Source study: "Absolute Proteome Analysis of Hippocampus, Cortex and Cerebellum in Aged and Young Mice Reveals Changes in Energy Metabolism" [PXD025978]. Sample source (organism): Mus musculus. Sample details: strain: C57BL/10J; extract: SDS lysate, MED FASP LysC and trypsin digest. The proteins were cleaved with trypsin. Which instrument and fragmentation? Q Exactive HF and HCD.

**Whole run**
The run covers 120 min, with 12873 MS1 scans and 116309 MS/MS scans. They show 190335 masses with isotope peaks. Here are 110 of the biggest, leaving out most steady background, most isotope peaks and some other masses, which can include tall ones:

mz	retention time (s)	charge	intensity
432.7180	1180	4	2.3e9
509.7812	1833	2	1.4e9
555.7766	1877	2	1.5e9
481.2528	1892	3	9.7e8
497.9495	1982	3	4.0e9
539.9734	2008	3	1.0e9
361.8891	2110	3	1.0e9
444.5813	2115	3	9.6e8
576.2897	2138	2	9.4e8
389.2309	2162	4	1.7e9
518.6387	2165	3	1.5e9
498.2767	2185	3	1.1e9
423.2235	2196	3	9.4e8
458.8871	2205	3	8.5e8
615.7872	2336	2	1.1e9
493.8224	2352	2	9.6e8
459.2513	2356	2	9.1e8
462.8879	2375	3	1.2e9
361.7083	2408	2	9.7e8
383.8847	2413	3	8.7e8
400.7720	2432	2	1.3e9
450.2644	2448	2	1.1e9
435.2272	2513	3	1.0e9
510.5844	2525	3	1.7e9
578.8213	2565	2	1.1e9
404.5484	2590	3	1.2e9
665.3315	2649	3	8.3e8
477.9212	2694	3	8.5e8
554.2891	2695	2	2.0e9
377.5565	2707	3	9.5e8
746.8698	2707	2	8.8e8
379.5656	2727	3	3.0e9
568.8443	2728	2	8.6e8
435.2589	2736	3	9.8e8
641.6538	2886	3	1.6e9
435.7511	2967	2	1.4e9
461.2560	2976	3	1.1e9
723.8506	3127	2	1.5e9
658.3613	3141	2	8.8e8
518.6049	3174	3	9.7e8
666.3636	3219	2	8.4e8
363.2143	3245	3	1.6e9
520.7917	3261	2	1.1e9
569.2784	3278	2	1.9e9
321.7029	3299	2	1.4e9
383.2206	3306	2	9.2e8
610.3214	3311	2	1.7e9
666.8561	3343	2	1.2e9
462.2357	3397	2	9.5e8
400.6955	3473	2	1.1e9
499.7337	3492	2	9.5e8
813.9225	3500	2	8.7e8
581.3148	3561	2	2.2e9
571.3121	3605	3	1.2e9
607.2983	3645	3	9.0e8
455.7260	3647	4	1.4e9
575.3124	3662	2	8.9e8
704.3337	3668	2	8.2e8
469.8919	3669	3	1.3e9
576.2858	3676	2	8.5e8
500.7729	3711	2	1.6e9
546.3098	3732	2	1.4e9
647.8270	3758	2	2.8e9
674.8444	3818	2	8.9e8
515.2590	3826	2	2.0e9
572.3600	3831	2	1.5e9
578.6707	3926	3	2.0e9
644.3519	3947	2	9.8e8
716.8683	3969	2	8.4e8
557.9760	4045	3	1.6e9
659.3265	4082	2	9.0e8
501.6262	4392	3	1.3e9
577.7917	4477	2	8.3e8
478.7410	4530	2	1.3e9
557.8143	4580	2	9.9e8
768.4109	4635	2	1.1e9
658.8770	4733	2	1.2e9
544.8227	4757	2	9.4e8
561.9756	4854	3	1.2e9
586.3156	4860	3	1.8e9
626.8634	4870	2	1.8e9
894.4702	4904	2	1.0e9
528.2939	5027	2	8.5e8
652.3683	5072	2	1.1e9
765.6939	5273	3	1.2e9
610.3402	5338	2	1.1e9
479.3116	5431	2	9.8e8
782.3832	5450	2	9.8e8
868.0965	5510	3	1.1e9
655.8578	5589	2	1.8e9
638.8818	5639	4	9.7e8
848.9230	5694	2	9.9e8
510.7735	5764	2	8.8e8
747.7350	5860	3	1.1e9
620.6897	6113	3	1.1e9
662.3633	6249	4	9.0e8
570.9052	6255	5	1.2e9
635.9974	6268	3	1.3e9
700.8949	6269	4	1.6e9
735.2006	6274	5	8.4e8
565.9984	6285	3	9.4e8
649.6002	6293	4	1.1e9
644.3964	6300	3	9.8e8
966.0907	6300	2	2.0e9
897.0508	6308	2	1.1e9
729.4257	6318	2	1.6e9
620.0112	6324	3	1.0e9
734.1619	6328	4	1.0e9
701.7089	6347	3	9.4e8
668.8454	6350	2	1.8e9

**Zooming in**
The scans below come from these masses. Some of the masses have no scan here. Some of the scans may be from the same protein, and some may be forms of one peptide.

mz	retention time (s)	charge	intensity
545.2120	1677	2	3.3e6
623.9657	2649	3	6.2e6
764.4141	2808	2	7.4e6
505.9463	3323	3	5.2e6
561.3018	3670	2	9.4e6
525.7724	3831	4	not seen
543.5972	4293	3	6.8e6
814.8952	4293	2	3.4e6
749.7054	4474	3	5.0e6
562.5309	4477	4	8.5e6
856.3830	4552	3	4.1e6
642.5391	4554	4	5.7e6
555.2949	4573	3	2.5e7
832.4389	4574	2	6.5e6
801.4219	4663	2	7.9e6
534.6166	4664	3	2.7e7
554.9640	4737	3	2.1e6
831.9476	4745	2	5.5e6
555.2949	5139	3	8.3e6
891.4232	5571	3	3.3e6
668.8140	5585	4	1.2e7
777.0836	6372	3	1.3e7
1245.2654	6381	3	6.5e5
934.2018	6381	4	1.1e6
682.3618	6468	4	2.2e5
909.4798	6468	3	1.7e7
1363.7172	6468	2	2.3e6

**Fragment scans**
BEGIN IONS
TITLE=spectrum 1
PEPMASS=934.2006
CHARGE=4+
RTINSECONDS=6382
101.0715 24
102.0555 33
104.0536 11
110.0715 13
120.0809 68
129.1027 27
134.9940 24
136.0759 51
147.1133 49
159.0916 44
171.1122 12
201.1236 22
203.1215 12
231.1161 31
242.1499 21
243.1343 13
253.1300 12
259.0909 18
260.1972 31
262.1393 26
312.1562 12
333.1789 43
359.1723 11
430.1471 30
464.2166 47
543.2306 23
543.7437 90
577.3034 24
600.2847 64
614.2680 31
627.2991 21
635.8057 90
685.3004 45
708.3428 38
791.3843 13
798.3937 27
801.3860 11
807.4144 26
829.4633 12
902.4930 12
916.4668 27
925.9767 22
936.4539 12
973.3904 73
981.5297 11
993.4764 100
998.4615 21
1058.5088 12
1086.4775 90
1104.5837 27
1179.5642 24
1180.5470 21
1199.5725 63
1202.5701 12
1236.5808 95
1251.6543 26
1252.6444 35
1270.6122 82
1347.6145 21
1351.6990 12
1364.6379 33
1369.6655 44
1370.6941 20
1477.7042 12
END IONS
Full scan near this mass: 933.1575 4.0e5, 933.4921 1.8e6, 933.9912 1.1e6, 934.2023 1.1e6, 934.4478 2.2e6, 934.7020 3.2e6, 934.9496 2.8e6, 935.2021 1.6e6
Assignment: [Acetyl]-AEGDNRSSNLLAVETASLEEQLQGWGEVMLMADK
Probability correct: 99%
Alternative assignments: n/a
From: ADP-ribosylation factor-like protein 6-interacting protein 1 (Arl6ip1, Q9JKW0)
Annotation: imm Q at 101.0715, imm E at 102.0555, imm M at 104.0536, y1-H2O at 129.1027, y1 at 147.1133, imm W at 159.0916, AV internal at 171.1122, SL internal at 201.1236, VM-CO internal at 203.1215, VM internal at 231.1161, QL internal at 242.1499, LE internal at 243.1343, EE internal at 259.0909, y2 at 262.1393, y3 at 333.1789, y4 at 464.2166, b10++ at 543.7437, y5 at 577.3034, b11++ at 600.2847, b12-NH3++ at 627.2991, b12++ at 635.8057, b6 at 685.3004, y6 at 708.3428, b15-H2O++ at 791.3843, y7 at 807.4144, y8 at 936.4539, b9 at 973.3904, y9 at 993.4764, b10 at 1086.4775, y10 at 1179.5642, b11 at 1199.5725, y11 at 1236.5808, b12 at 1270.6122, y12-NH3 at 1347.6145, y12 at 1364.6379, b13 at 1369.6655, y13 at 1477.7042

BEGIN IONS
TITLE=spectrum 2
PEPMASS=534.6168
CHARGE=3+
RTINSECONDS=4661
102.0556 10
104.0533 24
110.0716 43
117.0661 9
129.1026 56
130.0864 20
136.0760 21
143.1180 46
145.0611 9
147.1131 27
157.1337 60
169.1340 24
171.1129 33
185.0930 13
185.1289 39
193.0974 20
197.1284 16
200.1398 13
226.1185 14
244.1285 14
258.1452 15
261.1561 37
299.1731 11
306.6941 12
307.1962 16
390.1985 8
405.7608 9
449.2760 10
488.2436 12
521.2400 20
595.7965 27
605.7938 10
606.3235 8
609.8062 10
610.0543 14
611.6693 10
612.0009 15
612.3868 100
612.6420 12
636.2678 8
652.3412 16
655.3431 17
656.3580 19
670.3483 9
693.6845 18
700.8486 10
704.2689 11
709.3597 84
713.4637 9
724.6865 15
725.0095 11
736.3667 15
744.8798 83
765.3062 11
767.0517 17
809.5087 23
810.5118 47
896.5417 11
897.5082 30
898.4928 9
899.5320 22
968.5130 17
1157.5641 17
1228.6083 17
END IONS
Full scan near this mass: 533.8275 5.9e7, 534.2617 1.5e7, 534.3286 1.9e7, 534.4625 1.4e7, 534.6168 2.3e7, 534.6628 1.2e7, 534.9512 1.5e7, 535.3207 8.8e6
Assignment: IANIGRLVEDMENK
Probability correct: 99%
Alternative assignments: n/a
From: F-actin-capping protein subunit beta (Capzb, P47757)
Annotation: imm E at 102.0556, imm M at 104.0533, y1-H2O at 129.1026, y1-NH3 at 130.0864, y1 at 147.1131, a2 at 157.1337, b2 at 185.1289, y2-NH3 at 244.1285, y2 at 261.1561, b3 at 299.1731, y3 at 390.1985, y4 at 521.2400, y10++ at 595.7965, y5 at 636.2678, y11++ at 652.3412, y12-NH3++ at 700.8486, y12++ at 709.3597, y13-NH3++ at 736.3667, y13++ at 744.8798, y6 at 765.3062

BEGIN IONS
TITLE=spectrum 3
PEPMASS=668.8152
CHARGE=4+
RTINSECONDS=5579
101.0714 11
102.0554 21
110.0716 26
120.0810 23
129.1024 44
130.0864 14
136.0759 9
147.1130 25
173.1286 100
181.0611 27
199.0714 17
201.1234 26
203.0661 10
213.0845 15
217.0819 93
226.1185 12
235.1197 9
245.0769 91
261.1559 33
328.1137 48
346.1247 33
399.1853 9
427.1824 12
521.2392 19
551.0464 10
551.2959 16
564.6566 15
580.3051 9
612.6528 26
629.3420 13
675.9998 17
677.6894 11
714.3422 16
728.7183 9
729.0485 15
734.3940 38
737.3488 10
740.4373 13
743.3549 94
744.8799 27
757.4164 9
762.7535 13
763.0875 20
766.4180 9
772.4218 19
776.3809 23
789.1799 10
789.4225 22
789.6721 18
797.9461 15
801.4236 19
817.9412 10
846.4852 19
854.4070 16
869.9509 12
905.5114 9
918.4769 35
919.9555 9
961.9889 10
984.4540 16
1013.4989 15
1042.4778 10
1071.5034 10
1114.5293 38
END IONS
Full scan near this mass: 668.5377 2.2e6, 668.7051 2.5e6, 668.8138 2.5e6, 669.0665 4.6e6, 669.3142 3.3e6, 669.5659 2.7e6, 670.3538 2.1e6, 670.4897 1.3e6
Compared with scan 2, the neutral mass is about 1070.40 Da heavier. Recurring here: that scan's y1, y2, y4 and y13++.
Assignment: DETVSDCSPHIANIGRLVEDMENK
Probability correct: 99%
Alternative assignments: n/a
From: F-actin-capping protein subunit beta (Capzb, P47757)
Annotation: imm E at 102.0554, imm H at 110.0716, y1-H2O at 129.1024, y1-NH3 at 130.0864, y1 at 147.1130, TV-CO internal at 173.1286, TV internal at 201.1234, SD internal at 203.0661, a2 at 217.0819, PH internal at 235.1197, b2 at 245.0769, y2 at 261.1559, b3-H2O at 328.1137, b3 at 346.1247, b4-H2O at 427.1824, y4 at 521.2392, y15+++ at 580.3051, y16+++ at 612.6528, y18+++ at 675.9998, y19+++ at 714.3422, y20+++ at 743.3549, y13++ at 744.8799, y21+++ at 776.3809, y14++ at 801.4236, y15++ at 869.9509, y16++ at 918.4769, y17++ at 961.9889, y18++ at 1013.4989, y20++ at 1114.5293

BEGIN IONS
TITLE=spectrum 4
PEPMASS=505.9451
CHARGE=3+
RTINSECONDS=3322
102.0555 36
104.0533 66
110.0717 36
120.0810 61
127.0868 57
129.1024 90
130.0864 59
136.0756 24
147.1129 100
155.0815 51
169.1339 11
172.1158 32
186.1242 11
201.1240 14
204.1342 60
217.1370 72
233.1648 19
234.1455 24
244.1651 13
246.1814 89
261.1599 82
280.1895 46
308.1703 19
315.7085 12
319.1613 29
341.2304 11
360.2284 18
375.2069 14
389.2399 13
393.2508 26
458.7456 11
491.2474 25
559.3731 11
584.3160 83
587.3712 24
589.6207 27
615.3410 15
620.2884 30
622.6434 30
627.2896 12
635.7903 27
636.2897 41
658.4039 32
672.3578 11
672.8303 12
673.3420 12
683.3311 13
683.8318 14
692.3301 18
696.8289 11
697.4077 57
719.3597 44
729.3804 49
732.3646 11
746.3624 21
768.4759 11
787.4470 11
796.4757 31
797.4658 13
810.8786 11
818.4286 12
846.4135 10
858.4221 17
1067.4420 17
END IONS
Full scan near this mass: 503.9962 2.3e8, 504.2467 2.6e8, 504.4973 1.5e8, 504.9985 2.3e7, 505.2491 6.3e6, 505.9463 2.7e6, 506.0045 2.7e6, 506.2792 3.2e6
Assignment: LARFVAEGGPELEK
Probability correct: 99%
Alternative assignments: n/a
From: SURP and G-patch domain-containing protein 1 (Sugp1, Q8CH02)
Annotation: imm E at 102.0555, imm F at 120.0810, y1-H2O at 129.1024, y1-NH3 at 130.0864, y1 at 147.1129, y5++ at 308.1703, b3 at 341.2304, y3 at 389.2399, a5 at 559.3731, b5 at 587.3712, y5 at 615.3410, b6 at 658.4039, y6 at 672.3578, y7 at 729.3804, b7 at 787.4470, y8 at 858.4221

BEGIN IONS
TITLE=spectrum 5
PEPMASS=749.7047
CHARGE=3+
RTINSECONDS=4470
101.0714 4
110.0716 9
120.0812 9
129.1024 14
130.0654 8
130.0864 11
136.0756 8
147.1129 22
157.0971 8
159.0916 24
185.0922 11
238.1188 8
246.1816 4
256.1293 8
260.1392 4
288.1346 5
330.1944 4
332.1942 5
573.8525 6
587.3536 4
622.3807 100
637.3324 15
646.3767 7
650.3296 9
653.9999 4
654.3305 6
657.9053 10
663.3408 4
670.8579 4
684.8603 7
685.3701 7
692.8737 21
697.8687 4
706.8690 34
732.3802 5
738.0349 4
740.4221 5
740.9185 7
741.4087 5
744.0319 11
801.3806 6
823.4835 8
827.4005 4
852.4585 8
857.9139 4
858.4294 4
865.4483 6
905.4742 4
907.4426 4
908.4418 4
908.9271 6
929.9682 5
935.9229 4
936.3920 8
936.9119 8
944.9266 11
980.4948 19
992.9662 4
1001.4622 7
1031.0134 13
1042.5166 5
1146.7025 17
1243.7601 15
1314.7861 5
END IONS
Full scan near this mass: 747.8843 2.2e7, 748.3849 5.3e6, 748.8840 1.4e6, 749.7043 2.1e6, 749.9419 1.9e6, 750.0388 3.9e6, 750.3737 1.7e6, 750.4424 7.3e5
Assignment: WTTEQQQRFHEICSNLVK
Probability correct: 99%
Alternative assignments: n/a
From: ADP-ribosylation factor-like protein 6-interacting protein 1 (Arl6ip1, Q9JKW0)
Annotation: imm Q at 101.0714, imm H at 110.0716, imm F at 120.0812, y1-H2O at 129.1024, y1-NH3 at 130.0864, y1 at 147.1129, imm W at 159.0916, y2 at 246.1816, a2 at 260.1392, b2 at 288.1346, y16+++ at 653.9999, y16+++ iso1 at 654.3305, y6 at 663.3408, p-NH3+++ at 744.0319, y14++ at 865.4483, y8 at 905.4742, y15++ at 929.9682, b15-H2O++ at 935.9229, b15++ at 944.9266, y16++ at 980.4948, b16-NH3++ at 992.9662, b16++ at 1001.4622, y17++ at 1031.0134

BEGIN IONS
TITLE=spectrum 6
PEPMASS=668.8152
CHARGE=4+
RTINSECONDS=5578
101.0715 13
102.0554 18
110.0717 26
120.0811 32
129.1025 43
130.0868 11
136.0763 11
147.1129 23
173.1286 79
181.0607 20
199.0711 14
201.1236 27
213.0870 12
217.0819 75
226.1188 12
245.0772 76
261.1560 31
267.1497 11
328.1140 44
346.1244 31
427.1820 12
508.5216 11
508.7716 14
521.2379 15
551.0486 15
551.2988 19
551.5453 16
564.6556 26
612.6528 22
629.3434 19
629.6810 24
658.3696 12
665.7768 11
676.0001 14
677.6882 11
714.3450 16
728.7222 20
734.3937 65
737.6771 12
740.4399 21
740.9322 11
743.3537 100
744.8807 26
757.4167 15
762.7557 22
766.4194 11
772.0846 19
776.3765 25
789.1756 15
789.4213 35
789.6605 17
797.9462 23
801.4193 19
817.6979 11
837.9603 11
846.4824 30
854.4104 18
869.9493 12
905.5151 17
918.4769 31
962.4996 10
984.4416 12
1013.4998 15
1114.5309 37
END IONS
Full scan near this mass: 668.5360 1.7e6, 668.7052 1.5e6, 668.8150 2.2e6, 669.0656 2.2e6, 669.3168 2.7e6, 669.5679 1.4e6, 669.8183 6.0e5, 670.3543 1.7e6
The same precursor as scan 3 and at about the same time. Shared peaks include scan 3's y16++, y16+++, y18++, y18+++, y19+++, y20++, y20+++ and y21+++.
Assignment: DETVSDCSPHIANIGRLVEDMENK
Probability correct: 99%
Alternative assignments: n/a
From: F-actin-capping protein subunit beta (Capzb, P47757)
Annotation: imm E at 102.0554, imm H at 110.0717, y1-H2O at 129.1025, y1-NH3 at 130.0868, y1 at 147.1129, TV-CO internal at 173.1286, TV internal at 201.1236, a2 at 217.0819, b2 at 245.0772, y2 at 261.1560, b3-H2O at 328.1140, b3 at 346.1244, b4-H2O at 427.1820, y4 at 521.2379, y16+++ at 612.6528, y18+++ at 676.0001, y19+++ at 714.3450, y20+++ at 743.3537, y13++ at 744.8807, y21+++ at 776.3765, y14++ at 801.4193, y15++ at 869.9493, y16++ at 918.4769, y18++ at 1013.4998, y20++ at 1114.5309

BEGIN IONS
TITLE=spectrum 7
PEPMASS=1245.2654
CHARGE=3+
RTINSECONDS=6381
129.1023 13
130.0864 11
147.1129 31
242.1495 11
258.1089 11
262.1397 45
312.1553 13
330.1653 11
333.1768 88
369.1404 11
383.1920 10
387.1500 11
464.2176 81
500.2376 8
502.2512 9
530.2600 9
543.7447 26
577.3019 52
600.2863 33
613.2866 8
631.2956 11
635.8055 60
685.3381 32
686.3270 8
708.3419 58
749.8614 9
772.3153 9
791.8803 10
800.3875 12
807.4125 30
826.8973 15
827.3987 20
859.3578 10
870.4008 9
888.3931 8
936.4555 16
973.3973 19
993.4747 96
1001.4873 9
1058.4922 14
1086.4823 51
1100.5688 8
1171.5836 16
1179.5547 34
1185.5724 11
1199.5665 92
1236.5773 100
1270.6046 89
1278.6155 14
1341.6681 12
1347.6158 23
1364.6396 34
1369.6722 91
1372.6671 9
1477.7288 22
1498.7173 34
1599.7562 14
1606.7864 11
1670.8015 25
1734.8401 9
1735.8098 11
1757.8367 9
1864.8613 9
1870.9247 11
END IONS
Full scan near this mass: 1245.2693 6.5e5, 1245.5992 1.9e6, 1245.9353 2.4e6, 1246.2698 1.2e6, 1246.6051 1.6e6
Same neutral mass as scan 1, in a different charge state and at about the same time. Recurring here: that scan's y6, y7, y8, y9, y10, y11, y12 and y13.
Assignment: [Acetyl]-AEGDNRSSNLLAVETASLEEQLQGWGEVMLMADK
Probability correct: 99%
Alternative assignments: n/a
From: ADP-ribosylation factor-like protein 6-interacting protein 1 (Arl6ip1, Q9JKW0)
Annotation: y1-H2O at 129.1023, y1-NH3 at 130.0864, y1 at 147.1129, QL internal at 242.1495, EQ internal at 258.1089, y2 at 262.1397, VET-H2O internal at 312.1553, VET internal at 330.1653, y3 at 333.1768, EEQ-H2O internal at 369.1404, EEQ internal at 387.1500, y4 at 464.2176, LEEQ internal at 500.2376, b10++ at 543.7447, y5 at 577.3019, b11++ at 600.2863, b12++ at 635.8055, b13++ at 685.3381, y6 at 708.3419, b14++ at 749.8614, b7 at 772.3153, b15++ at 800.3875, y7 at 807.4125, b16-H2O++ at 826.8973, b16-H2O++ iso1 at 827.3987, b8 at 859.3578, y8 at 936.4555, b9 at 973.3973, y9 at 993.4747, a10 at 1058.4922, b10 at 1086.4823, y10 at 1179.5547, b22++ at 1185.5724, b11 at 1199.5665, y11 at 1236.5773, b12 at 1270.6046, y12-NH3 at 1347.6158, y12 at 1364.6396, b13 at 1369.6722, y13 at 1477.7288, b14 at 1498.7173, b15 at 1599.7562, b16 at 1670.8015, b17 at 1757.8367, b18 at 1870.9247

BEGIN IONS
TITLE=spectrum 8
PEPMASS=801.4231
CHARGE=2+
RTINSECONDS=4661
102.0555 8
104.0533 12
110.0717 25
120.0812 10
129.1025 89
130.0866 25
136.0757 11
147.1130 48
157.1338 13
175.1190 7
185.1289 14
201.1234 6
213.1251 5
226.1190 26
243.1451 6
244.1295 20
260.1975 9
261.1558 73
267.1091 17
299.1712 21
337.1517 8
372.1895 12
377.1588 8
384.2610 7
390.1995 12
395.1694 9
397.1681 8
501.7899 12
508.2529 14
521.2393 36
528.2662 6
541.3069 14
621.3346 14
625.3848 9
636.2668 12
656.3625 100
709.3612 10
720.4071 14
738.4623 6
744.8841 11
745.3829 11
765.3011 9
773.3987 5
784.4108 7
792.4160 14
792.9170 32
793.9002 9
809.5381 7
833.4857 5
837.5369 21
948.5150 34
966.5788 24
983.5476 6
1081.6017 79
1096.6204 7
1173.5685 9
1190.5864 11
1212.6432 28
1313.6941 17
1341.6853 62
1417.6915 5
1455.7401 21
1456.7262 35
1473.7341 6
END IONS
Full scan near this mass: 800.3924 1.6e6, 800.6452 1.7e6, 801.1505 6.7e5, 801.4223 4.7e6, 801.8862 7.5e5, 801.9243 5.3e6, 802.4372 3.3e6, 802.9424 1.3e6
Same neutral mass as scan 2, at another charge and at about the same time. Recurring here: scan 2's y1, y2, y3, y4, y5, y6, y12++ and y13++.
Assignment: IANIGRLVEDMENK
Probability correct: 99%
Alternative assignments: n/a
From: F-actin-capping protein subunit beta (Capzb, P47757)
Annotation: imm E at 102.0555, imm M at 104.0533, y1-H2O at 129.1025, y1-NH3 at 130.0866, y1 at 147.1130, a2 at 157.1338, b2 at 185.1289, y2-H2O at 243.1451, y2-NH3 at 244.1295, y2 at 261.1558, b3 at 299.1712, y3-H2O at 372.1895, y3 at 390.1995, y4 at 521.2393, b10++ at 541.3069, b6 at 625.3848, y5 at 636.2668, y12++ at 709.3612, b7 at 738.4623, y13++ at 744.8841, y13++ iso1 at 745.3829, y6 at 765.3011, p-H2O++ at 792.4160, p-NH3++ at 792.9170, a8 at 809.5381, b8 at 837.5369, b9 at 966.5788, b10 at 1081.6017, y10-NH3 at 1173.5685, y10 at 1190.5864, b11 at 1212.6432, a12 at 1313.6941, b12 at 1341.6853, b13 at 1455.7401

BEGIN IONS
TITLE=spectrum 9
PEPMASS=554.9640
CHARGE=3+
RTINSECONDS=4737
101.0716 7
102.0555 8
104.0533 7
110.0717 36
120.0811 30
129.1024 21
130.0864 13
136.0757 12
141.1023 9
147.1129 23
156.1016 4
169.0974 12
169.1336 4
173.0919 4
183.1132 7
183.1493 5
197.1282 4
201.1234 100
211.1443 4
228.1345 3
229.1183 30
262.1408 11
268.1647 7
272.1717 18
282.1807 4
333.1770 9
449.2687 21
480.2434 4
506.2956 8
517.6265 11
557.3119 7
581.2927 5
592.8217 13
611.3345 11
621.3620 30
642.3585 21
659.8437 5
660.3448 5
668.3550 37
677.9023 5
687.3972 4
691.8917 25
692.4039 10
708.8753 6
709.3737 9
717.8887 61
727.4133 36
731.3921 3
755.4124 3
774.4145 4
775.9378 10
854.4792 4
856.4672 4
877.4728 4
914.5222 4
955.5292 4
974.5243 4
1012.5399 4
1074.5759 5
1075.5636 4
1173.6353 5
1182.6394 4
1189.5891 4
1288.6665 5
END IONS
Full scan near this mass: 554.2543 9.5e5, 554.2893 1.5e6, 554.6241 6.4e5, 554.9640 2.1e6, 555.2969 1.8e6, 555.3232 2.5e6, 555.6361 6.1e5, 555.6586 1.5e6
Assignment: DIVNGLRSVQTFADK
Probability correct: 99%
Alternative assignments: n/a
From: a variant or close relative of F-actin-capping protein subunit beta (Capzb, P47757)
Annotation: imm Q at 101.0716, imm F at 120.0811, y1-H2O at 129.1024, y1-NH3 at 130.0864, y1 at 147.1129, a2 at 201.1234, VQ internal at 228.1345, b2 at 229.1183, y2 at 262.1408, y3 at 333.1770, y4 at 480.2434, y5 at 581.2927, y11++ at 611.3345, y12-NH3++ at 659.8437, y12-NH3++ iso1 at 660.3448, y12++ at 668.3550, y13-NH3++ at 709.3737, y13++ at 717.8887

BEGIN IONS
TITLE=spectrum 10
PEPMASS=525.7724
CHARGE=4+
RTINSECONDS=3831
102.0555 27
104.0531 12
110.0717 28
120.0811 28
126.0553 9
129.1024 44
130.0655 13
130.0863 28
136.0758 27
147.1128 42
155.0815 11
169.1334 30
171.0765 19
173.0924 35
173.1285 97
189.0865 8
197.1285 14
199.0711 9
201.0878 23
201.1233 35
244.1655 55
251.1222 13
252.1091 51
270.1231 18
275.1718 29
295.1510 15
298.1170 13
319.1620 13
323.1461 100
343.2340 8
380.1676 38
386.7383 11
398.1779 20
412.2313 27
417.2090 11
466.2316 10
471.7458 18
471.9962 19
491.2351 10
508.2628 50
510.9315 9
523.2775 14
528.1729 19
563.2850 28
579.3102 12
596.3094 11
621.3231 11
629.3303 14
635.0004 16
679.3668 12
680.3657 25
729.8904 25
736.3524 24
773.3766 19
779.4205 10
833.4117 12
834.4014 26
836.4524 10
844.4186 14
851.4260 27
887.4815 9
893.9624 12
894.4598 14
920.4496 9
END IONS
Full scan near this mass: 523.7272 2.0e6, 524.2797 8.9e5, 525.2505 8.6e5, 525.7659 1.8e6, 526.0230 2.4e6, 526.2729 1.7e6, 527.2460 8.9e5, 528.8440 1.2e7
Assignment: AELDNVTSLHRQAFEIEK
Probability correct: 90%
Alternative assignments: n/a
From: RB1-inducible coiled-coil protein 1 (Rb1cc1, B2RX00)
Annotation: imm E at 102.0555, imm H at 110.0717, imm F at 120.0811, y1-H2O at 129.1024, y1-NH3 at 130.0863, y1 at 147.1128, a2 at 173.0924, b2 at 201.0878, y9++ at 579.3102, y15+++ at 596.3094, y11++ at 679.3668, y12++ at 729.8904, y13++ at 779.4205, y14++ at 836.4524, y15++ at 893.9624, y15++ iso1 at 894.4598

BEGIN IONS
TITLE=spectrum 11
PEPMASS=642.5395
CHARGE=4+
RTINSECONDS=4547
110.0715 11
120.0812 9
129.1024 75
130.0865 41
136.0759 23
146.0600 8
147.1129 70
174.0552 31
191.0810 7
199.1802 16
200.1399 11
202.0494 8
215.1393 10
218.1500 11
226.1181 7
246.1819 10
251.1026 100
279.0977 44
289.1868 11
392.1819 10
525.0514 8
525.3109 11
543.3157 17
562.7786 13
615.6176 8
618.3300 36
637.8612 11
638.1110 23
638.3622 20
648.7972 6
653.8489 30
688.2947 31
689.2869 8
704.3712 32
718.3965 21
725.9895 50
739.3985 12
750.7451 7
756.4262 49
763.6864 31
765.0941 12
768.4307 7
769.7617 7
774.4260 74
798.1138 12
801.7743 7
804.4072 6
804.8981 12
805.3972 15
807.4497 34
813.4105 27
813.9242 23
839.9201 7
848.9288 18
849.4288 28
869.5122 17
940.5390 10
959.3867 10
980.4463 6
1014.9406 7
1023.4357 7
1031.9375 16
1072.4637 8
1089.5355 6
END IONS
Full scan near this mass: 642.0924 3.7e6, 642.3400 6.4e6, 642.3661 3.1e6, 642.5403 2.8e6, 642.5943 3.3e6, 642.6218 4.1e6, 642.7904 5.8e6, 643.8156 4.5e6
Assignment: DYLLCDYNRDGDSYRSPWSNK
Probability correct: 90%
Alternative assignments: n/a
From: F-actin-capping protein subunit beta (Capzb, P47757)
Annotation: y1-H2O at 129.1024, y1-NH3 at 130.0865, imm Y at 136.0759, y1 at 147.1129, a2 at 251.1026, b2 at 279.0977, b3 at 392.1819, y9++ at 562.7786, y15+++ at 615.6176, y11++ at 648.7972, y17+++ at 688.2947, y18+++ at 725.9895, y19+++ at 763.6864, y17++ at 1031.9375

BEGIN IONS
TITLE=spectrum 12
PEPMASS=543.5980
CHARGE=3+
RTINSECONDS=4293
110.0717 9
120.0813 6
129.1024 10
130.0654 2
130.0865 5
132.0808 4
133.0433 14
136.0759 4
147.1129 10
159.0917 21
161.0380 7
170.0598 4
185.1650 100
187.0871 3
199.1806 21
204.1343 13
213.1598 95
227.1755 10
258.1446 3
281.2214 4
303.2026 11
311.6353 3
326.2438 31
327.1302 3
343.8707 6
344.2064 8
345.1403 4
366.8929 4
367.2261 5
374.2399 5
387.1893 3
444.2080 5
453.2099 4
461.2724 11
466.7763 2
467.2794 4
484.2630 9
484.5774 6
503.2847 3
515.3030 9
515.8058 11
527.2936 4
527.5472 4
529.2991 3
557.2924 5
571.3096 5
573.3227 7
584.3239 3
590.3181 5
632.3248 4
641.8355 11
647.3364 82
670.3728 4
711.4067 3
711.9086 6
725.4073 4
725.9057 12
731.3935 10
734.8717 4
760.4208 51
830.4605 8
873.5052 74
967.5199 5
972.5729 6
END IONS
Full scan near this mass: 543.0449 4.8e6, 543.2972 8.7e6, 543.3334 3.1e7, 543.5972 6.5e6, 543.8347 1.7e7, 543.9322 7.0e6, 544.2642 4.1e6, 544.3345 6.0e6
Assignment: GCWDSIHVVEVQEK
Probability correct: 99%
Alternative assignments: n/a
From: F-actin-capping protein subunit beta (Capzb, P47757)
Annotation: imm H at 110.0717, y1-H2O at 129.1024, y1-NH3 at 130.0865, a2 at 133.0433, y1 at 147.1129, imm W at 159.0917, b2 at 161.0380, y2-H2O at 258.1446, y3-NH3 at 387.1893, y8++ at 484.2630, y4 at 503.2847, y10++ at 584.3239, y5 at 632.3248, y11++ at 641.8355, y6 at 731.3935, y12++ at 734.8717, y7 at 830.4605, y8 at 967.5199

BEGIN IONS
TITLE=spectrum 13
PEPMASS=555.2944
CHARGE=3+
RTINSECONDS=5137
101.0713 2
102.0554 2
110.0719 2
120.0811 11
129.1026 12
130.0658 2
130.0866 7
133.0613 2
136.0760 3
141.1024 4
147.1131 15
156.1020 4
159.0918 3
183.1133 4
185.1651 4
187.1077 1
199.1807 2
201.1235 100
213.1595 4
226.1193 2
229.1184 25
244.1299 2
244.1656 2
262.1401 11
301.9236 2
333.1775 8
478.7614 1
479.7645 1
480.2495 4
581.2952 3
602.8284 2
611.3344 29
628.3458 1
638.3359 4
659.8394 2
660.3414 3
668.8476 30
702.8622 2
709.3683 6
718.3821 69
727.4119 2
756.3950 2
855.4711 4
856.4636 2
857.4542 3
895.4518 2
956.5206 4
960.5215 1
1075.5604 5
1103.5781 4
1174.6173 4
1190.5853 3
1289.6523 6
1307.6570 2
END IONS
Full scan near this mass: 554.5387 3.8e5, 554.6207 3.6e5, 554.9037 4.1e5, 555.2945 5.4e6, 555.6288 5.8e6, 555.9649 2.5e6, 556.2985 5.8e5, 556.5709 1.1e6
Relative to scan 9, the neutral mass is about 0.99 Da heavier. Recurring here: scan 9's b2, y1, y2, y3, y4, y5 and y11++. Shifted by that mass, divided by the ion's charge: scan 9's y12++ to 668.8476, y13++ to 718.3821.
Assignment: DIVN[Deamidated]GLRSVQTFADK
Probability correct: 99%
Alternative assignments: n/a
From: a variant or close relative of F-actin-capping protein subunit beta (Capzb, P47757)
Annotation: imm Q at 101.0713, imm F at 120.0811, y1-H2O at 129.1026, y1-NH3 at 130.0866, y1 at 147.1131, IV-CO internal at 185.1651, SV internal at 187.1077, a2 at 201.1235, IV internal at 213.1595, b2 at 229.1184, y2-H2O at 244.1299, y2 at 262.1401, y3 at 333.1775, y4 at 480.2495, y5 at 581.2952, y11++ at 611.3344, y12-H2O++ at 659.8394, y12++ at 668.8476, y13++ at 718.3821, y8 at 895.4518

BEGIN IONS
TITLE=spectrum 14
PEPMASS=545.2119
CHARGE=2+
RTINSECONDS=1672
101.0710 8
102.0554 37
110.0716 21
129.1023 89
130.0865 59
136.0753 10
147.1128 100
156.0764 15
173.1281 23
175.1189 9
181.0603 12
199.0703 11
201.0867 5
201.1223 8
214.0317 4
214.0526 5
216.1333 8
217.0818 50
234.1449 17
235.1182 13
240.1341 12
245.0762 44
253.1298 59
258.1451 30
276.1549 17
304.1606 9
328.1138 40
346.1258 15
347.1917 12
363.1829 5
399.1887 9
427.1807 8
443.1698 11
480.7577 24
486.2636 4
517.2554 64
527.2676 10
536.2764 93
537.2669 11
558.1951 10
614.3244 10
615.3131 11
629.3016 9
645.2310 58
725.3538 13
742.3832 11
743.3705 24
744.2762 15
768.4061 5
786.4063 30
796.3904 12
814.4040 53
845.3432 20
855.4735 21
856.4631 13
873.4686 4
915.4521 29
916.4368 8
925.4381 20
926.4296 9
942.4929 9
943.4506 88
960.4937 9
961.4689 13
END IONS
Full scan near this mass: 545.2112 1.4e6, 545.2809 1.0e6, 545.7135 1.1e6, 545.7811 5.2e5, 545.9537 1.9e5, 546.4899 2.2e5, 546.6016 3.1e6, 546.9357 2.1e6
Assignment: DETVSDCSPH
Probability correct: 99%
Alternative assignments: n/a
From: F-actin-capping protein subunit beta (Capzb, P47757)
Annotation: imm E at 102.0554, imm H at 110.0716, y1 at 156.0764, a2 at 217.0818, y2-H2O at 235.1182, b2 at 245.0762, y2 at 253.1298, b3-H2O at 328.1138, b3 at 346.1258, b4-H2O at 427.1807, y4 at 443.1698, y5 at 558.1951, y6 at 645.2310, y8 at 845.3432

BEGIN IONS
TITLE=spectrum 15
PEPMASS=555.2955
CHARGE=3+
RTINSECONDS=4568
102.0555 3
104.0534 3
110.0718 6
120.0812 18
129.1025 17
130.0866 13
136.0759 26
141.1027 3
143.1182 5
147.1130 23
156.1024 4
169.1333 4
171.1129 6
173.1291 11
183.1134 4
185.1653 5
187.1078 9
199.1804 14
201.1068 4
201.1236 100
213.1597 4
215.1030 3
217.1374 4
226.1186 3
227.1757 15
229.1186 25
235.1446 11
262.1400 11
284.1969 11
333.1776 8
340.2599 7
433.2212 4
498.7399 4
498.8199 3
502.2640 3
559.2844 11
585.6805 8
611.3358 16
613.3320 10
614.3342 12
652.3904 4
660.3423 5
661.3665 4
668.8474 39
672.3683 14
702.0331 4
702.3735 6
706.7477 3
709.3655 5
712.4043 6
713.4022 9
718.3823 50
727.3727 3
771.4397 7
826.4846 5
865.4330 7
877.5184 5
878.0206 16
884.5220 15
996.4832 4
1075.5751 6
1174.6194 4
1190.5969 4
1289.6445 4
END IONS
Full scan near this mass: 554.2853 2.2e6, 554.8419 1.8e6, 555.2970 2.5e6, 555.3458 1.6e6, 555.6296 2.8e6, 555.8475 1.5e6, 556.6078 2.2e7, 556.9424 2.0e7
Same precursor as scan 13, but 9 min earlier. Shared peaks include that scan's b2, y1, y2, y3, y11++, y12++ and y13++.
Assignment: DIVN[Deamidated]GLRSVQTFADK
Probability correct: 99%
Alternative assignments: n/a
From: a variant or close relative of F-actin-capping protein subunit beta (Capzb, P47757)
Annotation: imm F at 120.0812, y1-H2O at 129.1025, y1-NH3 at 130.0866, GL-CO internal at 143.1182, y1 at 147.1130, GL internal at 171.1129, IV-CO internal at 185.1653, SV internal at 187.1078, a2 at 201.1236, IV internal at 213.1597, VN[Deamidated] internal at 215.1030, b2 at 229.1186, y2 at 262.1400, y3 at 333.1776, y11++ at 611.3358, y12++ at 668.8474, y13++ at 718.3823

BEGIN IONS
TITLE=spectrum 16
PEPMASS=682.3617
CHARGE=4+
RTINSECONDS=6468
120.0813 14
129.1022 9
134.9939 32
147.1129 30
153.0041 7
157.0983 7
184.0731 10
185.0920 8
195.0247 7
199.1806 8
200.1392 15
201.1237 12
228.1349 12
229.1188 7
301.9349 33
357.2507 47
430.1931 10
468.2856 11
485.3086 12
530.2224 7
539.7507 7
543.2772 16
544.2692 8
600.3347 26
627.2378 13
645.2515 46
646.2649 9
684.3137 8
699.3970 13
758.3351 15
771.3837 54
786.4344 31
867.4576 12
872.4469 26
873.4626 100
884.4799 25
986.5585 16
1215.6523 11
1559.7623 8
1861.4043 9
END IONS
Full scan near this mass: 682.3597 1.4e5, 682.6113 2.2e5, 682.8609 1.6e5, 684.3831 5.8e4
Assignment: NLSDLIDLVPSLCEDLLSSVDQPLK
Probability correct: 99%
Alternative assignments: n/a
From: F-actin-capping protein subunit beta (Capzb, P47757)
Annotation: y1-H2O at 129.1022, y1 at 147.1129, PS-CO internal at 157.0983, PS internal at 185.0920, a2 at 200.1392, LS internal at 201.1237, b2 at 228.1349, DL internal at 229.1188, y3 at 357.2507, b4 at 430.1931, y4-NH3 at 468.2856, y4 at 485.3086, b5 at 543.2772, y5 at 600.3347, PSLCED internal at 645.2515, y6 at 699.3970, b7 at 771.3837, y7 at 786.4344, b8-NH3 at 867.4576, y16++ at 872.4469, y8 at 873.4626, b8 at 884.4799, y9 at 986.5585

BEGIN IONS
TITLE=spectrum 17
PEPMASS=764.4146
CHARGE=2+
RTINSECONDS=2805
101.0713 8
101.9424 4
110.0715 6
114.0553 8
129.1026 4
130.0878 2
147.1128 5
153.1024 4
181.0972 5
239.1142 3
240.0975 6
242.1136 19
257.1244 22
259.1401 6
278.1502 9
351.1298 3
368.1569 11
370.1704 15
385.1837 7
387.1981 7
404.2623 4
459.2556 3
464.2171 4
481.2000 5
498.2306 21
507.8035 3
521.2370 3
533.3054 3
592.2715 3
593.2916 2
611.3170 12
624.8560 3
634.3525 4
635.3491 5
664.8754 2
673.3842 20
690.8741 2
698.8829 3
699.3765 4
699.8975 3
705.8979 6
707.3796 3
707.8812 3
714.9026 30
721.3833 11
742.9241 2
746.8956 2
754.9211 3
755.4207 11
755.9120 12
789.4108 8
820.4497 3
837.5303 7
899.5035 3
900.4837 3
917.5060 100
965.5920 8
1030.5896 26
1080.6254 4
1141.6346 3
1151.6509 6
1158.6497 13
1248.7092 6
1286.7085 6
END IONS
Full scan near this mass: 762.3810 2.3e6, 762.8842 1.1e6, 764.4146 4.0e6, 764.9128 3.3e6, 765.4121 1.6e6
Assignment: [Acetyl]-AQQQLPVSTETRK
Probability correct: 99%
Alternative assignments: n/a
From: Dedicator of cytokinesis 9 (Dock9, E9QMR2)
Annotation: imm Q at 101.0713, b1 at 114.0553, y1-H2O at 129.1026, y1-NH3 at 130.0878, y1 at 147.1128, b2 at 242.1136, QQ internal at 257.1244, b3 at 370.1704, QQQ internal at 385.1837, ETR internal at 387.1981, y3 at 404.2623, y8++ at 459.2556, b4-NH3 at 481.2000, b4 at 498.2306, y4 at 533.3054, b5 at 611.3170, y5 at 634.3525, y11-NH3++ at 635.3491, y12-H2O++ at 698.8829, y12-NH3++ at 699.3765, y12++ at 707.8812, y6 at 721.3833, y7 at 820.4497, y8-H2O at 899.5035, y8-NH3 at 900.4837, y8 at 917.5060, y9 at 1030.5896, y10 at 1158.6497, y11 at 1286.7085

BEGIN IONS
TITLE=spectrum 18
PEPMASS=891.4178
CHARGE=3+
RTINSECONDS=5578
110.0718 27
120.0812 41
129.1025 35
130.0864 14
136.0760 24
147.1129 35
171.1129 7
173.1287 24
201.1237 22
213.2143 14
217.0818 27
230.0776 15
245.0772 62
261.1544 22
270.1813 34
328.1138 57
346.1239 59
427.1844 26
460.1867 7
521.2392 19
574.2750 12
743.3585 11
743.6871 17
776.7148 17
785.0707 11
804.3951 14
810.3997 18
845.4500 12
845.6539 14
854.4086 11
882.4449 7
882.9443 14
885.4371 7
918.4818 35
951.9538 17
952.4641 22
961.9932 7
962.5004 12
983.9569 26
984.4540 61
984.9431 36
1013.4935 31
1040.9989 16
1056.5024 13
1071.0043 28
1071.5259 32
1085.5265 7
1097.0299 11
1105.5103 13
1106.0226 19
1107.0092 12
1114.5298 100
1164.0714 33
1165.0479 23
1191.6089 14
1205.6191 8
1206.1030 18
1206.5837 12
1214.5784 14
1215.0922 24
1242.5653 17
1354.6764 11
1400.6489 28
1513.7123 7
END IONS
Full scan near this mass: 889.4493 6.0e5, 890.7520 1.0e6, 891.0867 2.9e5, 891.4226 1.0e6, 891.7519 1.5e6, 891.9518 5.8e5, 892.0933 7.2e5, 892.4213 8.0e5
Same neutral mass as scan 3, at another charge and at about the same time. Recurring here: that scan's b3, y1, y2, y4, y16++, y17++, y18++ and y20++.
Assignment: DETVSDCSPHIANIGRLVEDMENK
Probability correct: 90%
Alternative assignments: n/a
From: F-actin-capping protein subunit beta (Capzb, P47757)
Annotation: imm H at 110.0718, y1-H2O at 129.1025, y1-NH3 at 130.0864, y1 at 147.1129, IG internal at 171.1129, TV-CO internal at 173.1287, TV internal at 201.1237, a2 at 217.0818, b2 at 245.0772, y2 at 261.1544, b3-H2O at 328.1138, b3 at 346.1239, b4-H2O at 427.1844, y4 at 521.2392, y16++ at 918.4818, y17++ at 961.9932, y17++ iso1 at 962.5004, y18++ at 1013.4935, y19++ at 1071.0043, y20-H2O++ at 1105.5103, y20-NH3++ at 1106.0226, y20++ at 1114.5298, y21++ at 1164.0714, y22++ at 1214.5784

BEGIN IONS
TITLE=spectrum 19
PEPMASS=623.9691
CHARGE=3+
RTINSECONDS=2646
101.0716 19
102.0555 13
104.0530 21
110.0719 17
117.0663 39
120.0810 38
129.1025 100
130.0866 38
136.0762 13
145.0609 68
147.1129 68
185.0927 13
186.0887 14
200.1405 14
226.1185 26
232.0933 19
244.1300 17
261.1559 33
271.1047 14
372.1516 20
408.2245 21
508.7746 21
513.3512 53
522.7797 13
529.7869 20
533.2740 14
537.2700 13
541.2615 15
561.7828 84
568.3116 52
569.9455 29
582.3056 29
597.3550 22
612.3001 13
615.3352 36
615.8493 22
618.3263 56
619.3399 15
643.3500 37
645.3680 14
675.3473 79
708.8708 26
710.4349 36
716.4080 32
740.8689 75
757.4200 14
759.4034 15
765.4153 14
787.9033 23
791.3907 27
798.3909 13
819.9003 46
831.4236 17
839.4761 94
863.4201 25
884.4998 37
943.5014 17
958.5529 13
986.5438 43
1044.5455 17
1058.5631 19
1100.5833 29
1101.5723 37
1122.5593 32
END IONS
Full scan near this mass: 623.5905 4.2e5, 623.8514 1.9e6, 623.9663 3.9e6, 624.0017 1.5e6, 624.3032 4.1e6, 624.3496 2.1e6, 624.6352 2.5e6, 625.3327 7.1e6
Assignment: SGSGTMNLGGSLTRQM[Oxidation]EK
Probability correct: 99%
Alternative assignments: n/a
From: F-actin-capping protein subunit beta (Capzb, P47757)
Annotation: imm Q at 101.0716, imm E at 102.0555, imm M at 104.0530, a2 at 117.0663, y1-H2O at 129.1025, y1-NH3 at 130.0866, b2 at 145.0609, y1 at 147.1129, b3 at 232.0933, b4-H2O at 271.1047, b5-H2O at 372.1516, y10-CH4SO++ at 529.7869, y9++ at 533.2740, y10++ at 561.7828, y11++ at 618.3263, y5-CH4SO at 643.3500, y12++ at 675.3473, y13-CH4SO++ at 708.8708, y13++ at 740.8689, y15-CH4SO++ at 787.9033, y14++ at 791.3907, y15++ at 819.9003, y16-CH4SO++ at 831.4236, y16++ at 863.4201, y10-CH4SO at 1058.5631, y10 at 1122.5593

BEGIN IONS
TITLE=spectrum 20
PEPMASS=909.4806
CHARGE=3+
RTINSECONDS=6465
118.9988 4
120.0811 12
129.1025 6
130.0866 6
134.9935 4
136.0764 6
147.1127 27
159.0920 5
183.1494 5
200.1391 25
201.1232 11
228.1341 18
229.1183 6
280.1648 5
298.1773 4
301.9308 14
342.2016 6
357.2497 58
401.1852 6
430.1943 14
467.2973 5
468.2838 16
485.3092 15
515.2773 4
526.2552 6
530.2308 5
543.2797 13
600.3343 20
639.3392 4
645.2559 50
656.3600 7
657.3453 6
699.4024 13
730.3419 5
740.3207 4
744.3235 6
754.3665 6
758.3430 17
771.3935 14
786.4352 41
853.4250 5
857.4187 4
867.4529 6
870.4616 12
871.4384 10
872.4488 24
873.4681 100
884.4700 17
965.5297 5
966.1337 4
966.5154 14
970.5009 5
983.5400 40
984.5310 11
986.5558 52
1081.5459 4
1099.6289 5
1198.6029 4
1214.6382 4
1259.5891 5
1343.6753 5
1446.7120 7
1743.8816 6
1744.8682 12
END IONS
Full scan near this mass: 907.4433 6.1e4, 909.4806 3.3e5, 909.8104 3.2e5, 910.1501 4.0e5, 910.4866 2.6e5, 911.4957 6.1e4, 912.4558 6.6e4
Same neutral mass as scan 16, at another charge and at about the same time. Shared peaks include scan 16's y3, y4, y5, y6, y7, y8, y9 and y16++.
Assignment: NLSDLIDLVPSLCEDLLSSVDQPLK
Probability correct: 99%
Alternative assignments: n/a
From: F-actin-capping protein subunit beta (Capzb, P47757)
Annotation: y1-H2O at 129.1025, y1-NH3 at 130.0866, y1 at 147.1127, a2 at 200.1391, LS internal at 201.1232, b2 at 228.1341, DL internal at 229.1183, PSL-H2O internal at 280.1648, PSL internal at 298.1773, DLI internal at 342.2016, y3 at 357.2497, PSLC internal at 401.1852, b4 at 430.1943, y4-H2O at 467.2973, y4-NH3 at 468.2838, y4 at 485.3092, b5-NH3 at 526.2552, PSLCE internal at 530.2308, b5 at 543.2797, y5 at 600.3343, b6-NH3 at 639.3392, PSLCED internal at 645.2559, b6 at 656.3600, y6 at 699.4024, b7-NH3 at 754.3665, b7 at 771.3935, y7 at 786.4352, b8-NH3 at 867.4529, y16++ at 872.4488, y8 at 873.4681, b8 at 884.4700, b9-H2O at 965.5297, b9-NH3 at 966.5154, b9 at 983.5400, y9 at 986.5558, y10 at 1099.6289, y13 at 1446.7120, y16 at 1743.8816

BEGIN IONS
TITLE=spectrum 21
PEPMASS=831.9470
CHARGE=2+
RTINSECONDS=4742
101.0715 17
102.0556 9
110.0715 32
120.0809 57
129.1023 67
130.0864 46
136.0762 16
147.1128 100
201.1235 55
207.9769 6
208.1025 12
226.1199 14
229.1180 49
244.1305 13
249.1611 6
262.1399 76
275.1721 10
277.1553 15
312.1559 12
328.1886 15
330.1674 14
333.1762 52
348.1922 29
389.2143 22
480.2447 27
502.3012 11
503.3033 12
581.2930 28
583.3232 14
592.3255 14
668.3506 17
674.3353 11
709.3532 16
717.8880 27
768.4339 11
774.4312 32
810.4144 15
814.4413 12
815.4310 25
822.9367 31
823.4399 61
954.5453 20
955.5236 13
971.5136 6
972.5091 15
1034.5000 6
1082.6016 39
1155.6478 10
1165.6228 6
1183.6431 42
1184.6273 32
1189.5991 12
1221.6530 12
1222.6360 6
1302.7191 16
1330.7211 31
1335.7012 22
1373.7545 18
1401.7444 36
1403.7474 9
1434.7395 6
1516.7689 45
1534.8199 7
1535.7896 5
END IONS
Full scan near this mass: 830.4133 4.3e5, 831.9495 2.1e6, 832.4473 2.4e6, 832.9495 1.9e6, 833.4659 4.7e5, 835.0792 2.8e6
Same neutral mass as scan 9, in a different charge state and at about the same time. Shared peaks include that scan's b2, y1, y2, y3, y4, y5, y12++ and y13++.
Assignment: DIVNGLRSVQTFADK
Probability correct: 99%
Alternative assignments: n/a
From: a variant or close relative of F-actin-capping protein subunit beta (Capzb, P47757)
Annotation: imm Q at 101.0715, imm F at 120.0809, y1-H2O at 129.1023, y1-NH3 at 130.0864, y1 at 147.1128, a2 at 201.1235, b2 at 229.1180, y2-H2O at 244.1305, y2 at 262.1399, b3 at 328.1886, y3 at 333.1762, y4 at 480.2447, y5 at 581.2930, b11-H2O++ at 583.3232, b11++ at 592.3255, y12++ at 668.3506, y6 at 709.3532, y13++ at 717.8880, b7 at 768.4339, y14++ at 774.4312, p-H2O++ at 822.9367, p-NH3++ at 823.4399, b9 at 954.5453, b10 at 1082.6016, a11 at 1155.6478, b11-H2O at 1165.6228, b11 at 1183.6431, y11 at 1221.6530, a12 at 1302.7191, b12 at 1330.7211, y12 at 1335.7012, a13 at 1373.7545, b13 at 1401.7444, b14 at 1516.7689

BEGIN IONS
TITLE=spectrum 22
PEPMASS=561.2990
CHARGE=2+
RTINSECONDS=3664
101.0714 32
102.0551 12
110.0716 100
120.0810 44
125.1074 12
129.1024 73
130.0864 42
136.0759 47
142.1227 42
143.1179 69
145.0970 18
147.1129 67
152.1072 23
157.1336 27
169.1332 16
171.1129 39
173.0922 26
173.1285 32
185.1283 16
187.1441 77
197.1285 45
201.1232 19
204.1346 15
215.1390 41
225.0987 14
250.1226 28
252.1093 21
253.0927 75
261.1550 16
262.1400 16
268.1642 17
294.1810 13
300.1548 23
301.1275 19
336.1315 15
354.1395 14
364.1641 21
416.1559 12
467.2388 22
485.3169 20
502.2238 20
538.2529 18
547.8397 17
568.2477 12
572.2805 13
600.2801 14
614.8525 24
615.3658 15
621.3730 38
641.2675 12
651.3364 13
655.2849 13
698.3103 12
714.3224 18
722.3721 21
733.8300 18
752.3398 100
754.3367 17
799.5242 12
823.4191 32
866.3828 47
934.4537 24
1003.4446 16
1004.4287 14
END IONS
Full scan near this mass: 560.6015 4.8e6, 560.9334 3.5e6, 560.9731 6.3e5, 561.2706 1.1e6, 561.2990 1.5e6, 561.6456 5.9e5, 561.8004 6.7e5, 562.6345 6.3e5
Assignment: AVQTALDEFK
Probability correct: 99%
Alternative assignments: n/a
From: RB1-inducible coiled-coil protein 1 (Rb1cc1, B2RX00)
Annotation: imm Q at 101.0714, imm E at 102.0551, imm F at 120.0810, y1-H2O at 129.1024, y1-NH3 at 130.0864, a2 at 143.1179, y1 at 147.1129, b2 at 171.1129, y2 at 294.1810, ALD internal at 300.1548, y8-H2O++ at 467.2388, y4 at 538.2529, y5 at 651.3364, y6 at 722.3721, y7 at 823.4191, y8-NH3 at 934.4537

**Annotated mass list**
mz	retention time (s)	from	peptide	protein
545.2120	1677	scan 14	DETVSDCSPH	Capzb
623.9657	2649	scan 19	SGSGTMNLGGSLTRQM[Oxidation]EK	Capzb
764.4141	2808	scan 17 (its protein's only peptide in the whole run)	[Acetyl]-AQQQLPVSTETRK	Dock9 (rests on one peptide)
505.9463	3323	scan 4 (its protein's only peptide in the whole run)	LARFVAEGGPELEK	Sugp1 (rests on one peptide)
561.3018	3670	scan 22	AVQTALDEFK	Rb1cc1
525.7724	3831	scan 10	AELDNVTSLHRQAFEIEK	Rb1cc1
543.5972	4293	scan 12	GCWDSIHVVEVQEK	Capzb
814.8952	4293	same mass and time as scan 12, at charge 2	GCWDSIHVVEVQEK	Capzb
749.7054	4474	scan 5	WTTEQQQRFHEICSNLVK	Arl6ip1
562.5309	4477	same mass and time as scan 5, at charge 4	WTTEQQQRFHEICSNLVK	Arl6ip1
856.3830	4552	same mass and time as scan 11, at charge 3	DYLLCDYNRDGDSYRSPWSNK	Capzb
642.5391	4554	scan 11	DYLLCDYNRDGDSYRSPWSNK	Capzb
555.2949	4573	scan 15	DIVN[Deamidated]GLRSVQTFADK	a variant or close relative of Capzb
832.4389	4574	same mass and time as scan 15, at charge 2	DIVN[Deamidated]GLRSVQTFADK	a variant or close relative of Capzb
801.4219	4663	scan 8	IANIGRLVEDMENK	Capzb
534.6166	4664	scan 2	IANIGRLVEDMENK	Capzb
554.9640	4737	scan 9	DIVNGLRSVQTFADK	a variant or close relative of Capzb
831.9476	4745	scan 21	DIVNGLRSVQTFADK	a variant or close relative of Capzb
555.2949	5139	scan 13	DIVN[Deamidated]GLRSVQTFADK	a variant or close relative of Capzb
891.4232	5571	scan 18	DETVSDCSPHIANIGRLVEDMENK	Capzb
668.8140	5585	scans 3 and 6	DETVSDCSPHIANIGRLVEDMENK	Capzb
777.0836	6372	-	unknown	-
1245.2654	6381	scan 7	[Acetyl]-AEGDNRSSNLLAVETASLEEQLQGWGEVMLMADK	Arl6ip1
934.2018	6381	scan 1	[Acetyl]-AEGDNRSSNLLAVETASLEEQLQGWGEVMLMADK	Arl6ip1
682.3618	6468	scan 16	NLSDLIDLVPSLCEDLLSSVDQPLK	Capzb
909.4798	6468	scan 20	NLSDLIDLVPSLCEDLLSSVDQPLK	Capzb
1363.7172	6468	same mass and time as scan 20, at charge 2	NLSDLIDLVPSLCEDLLSSVDQPLK	Capzb

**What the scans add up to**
- Scans 1, 5 and 7: 2 peptides of ADP-ribosylation factor-like protein 6-interacting protein 1 (Arl6ip1, Q9JKW0). These scans cover residues 2-35 and 97-114 of its 203 residues.
- Scans 2, 3, 6, 8, 9, 11, 12, 13, 14, 15, 16, 18, 19, 20 and 21: 8 peptides of F-actin-capping protein subunit beta (Capzb, P47757) or of its close relatives.
- Scans 10 and 22: 2 peptides of RB1-inducible coiled-coil protein 1 (Rb1cc1, B2RX00). These scans cover residues 1149-1166 and 1237-1246 of its 1588 residues.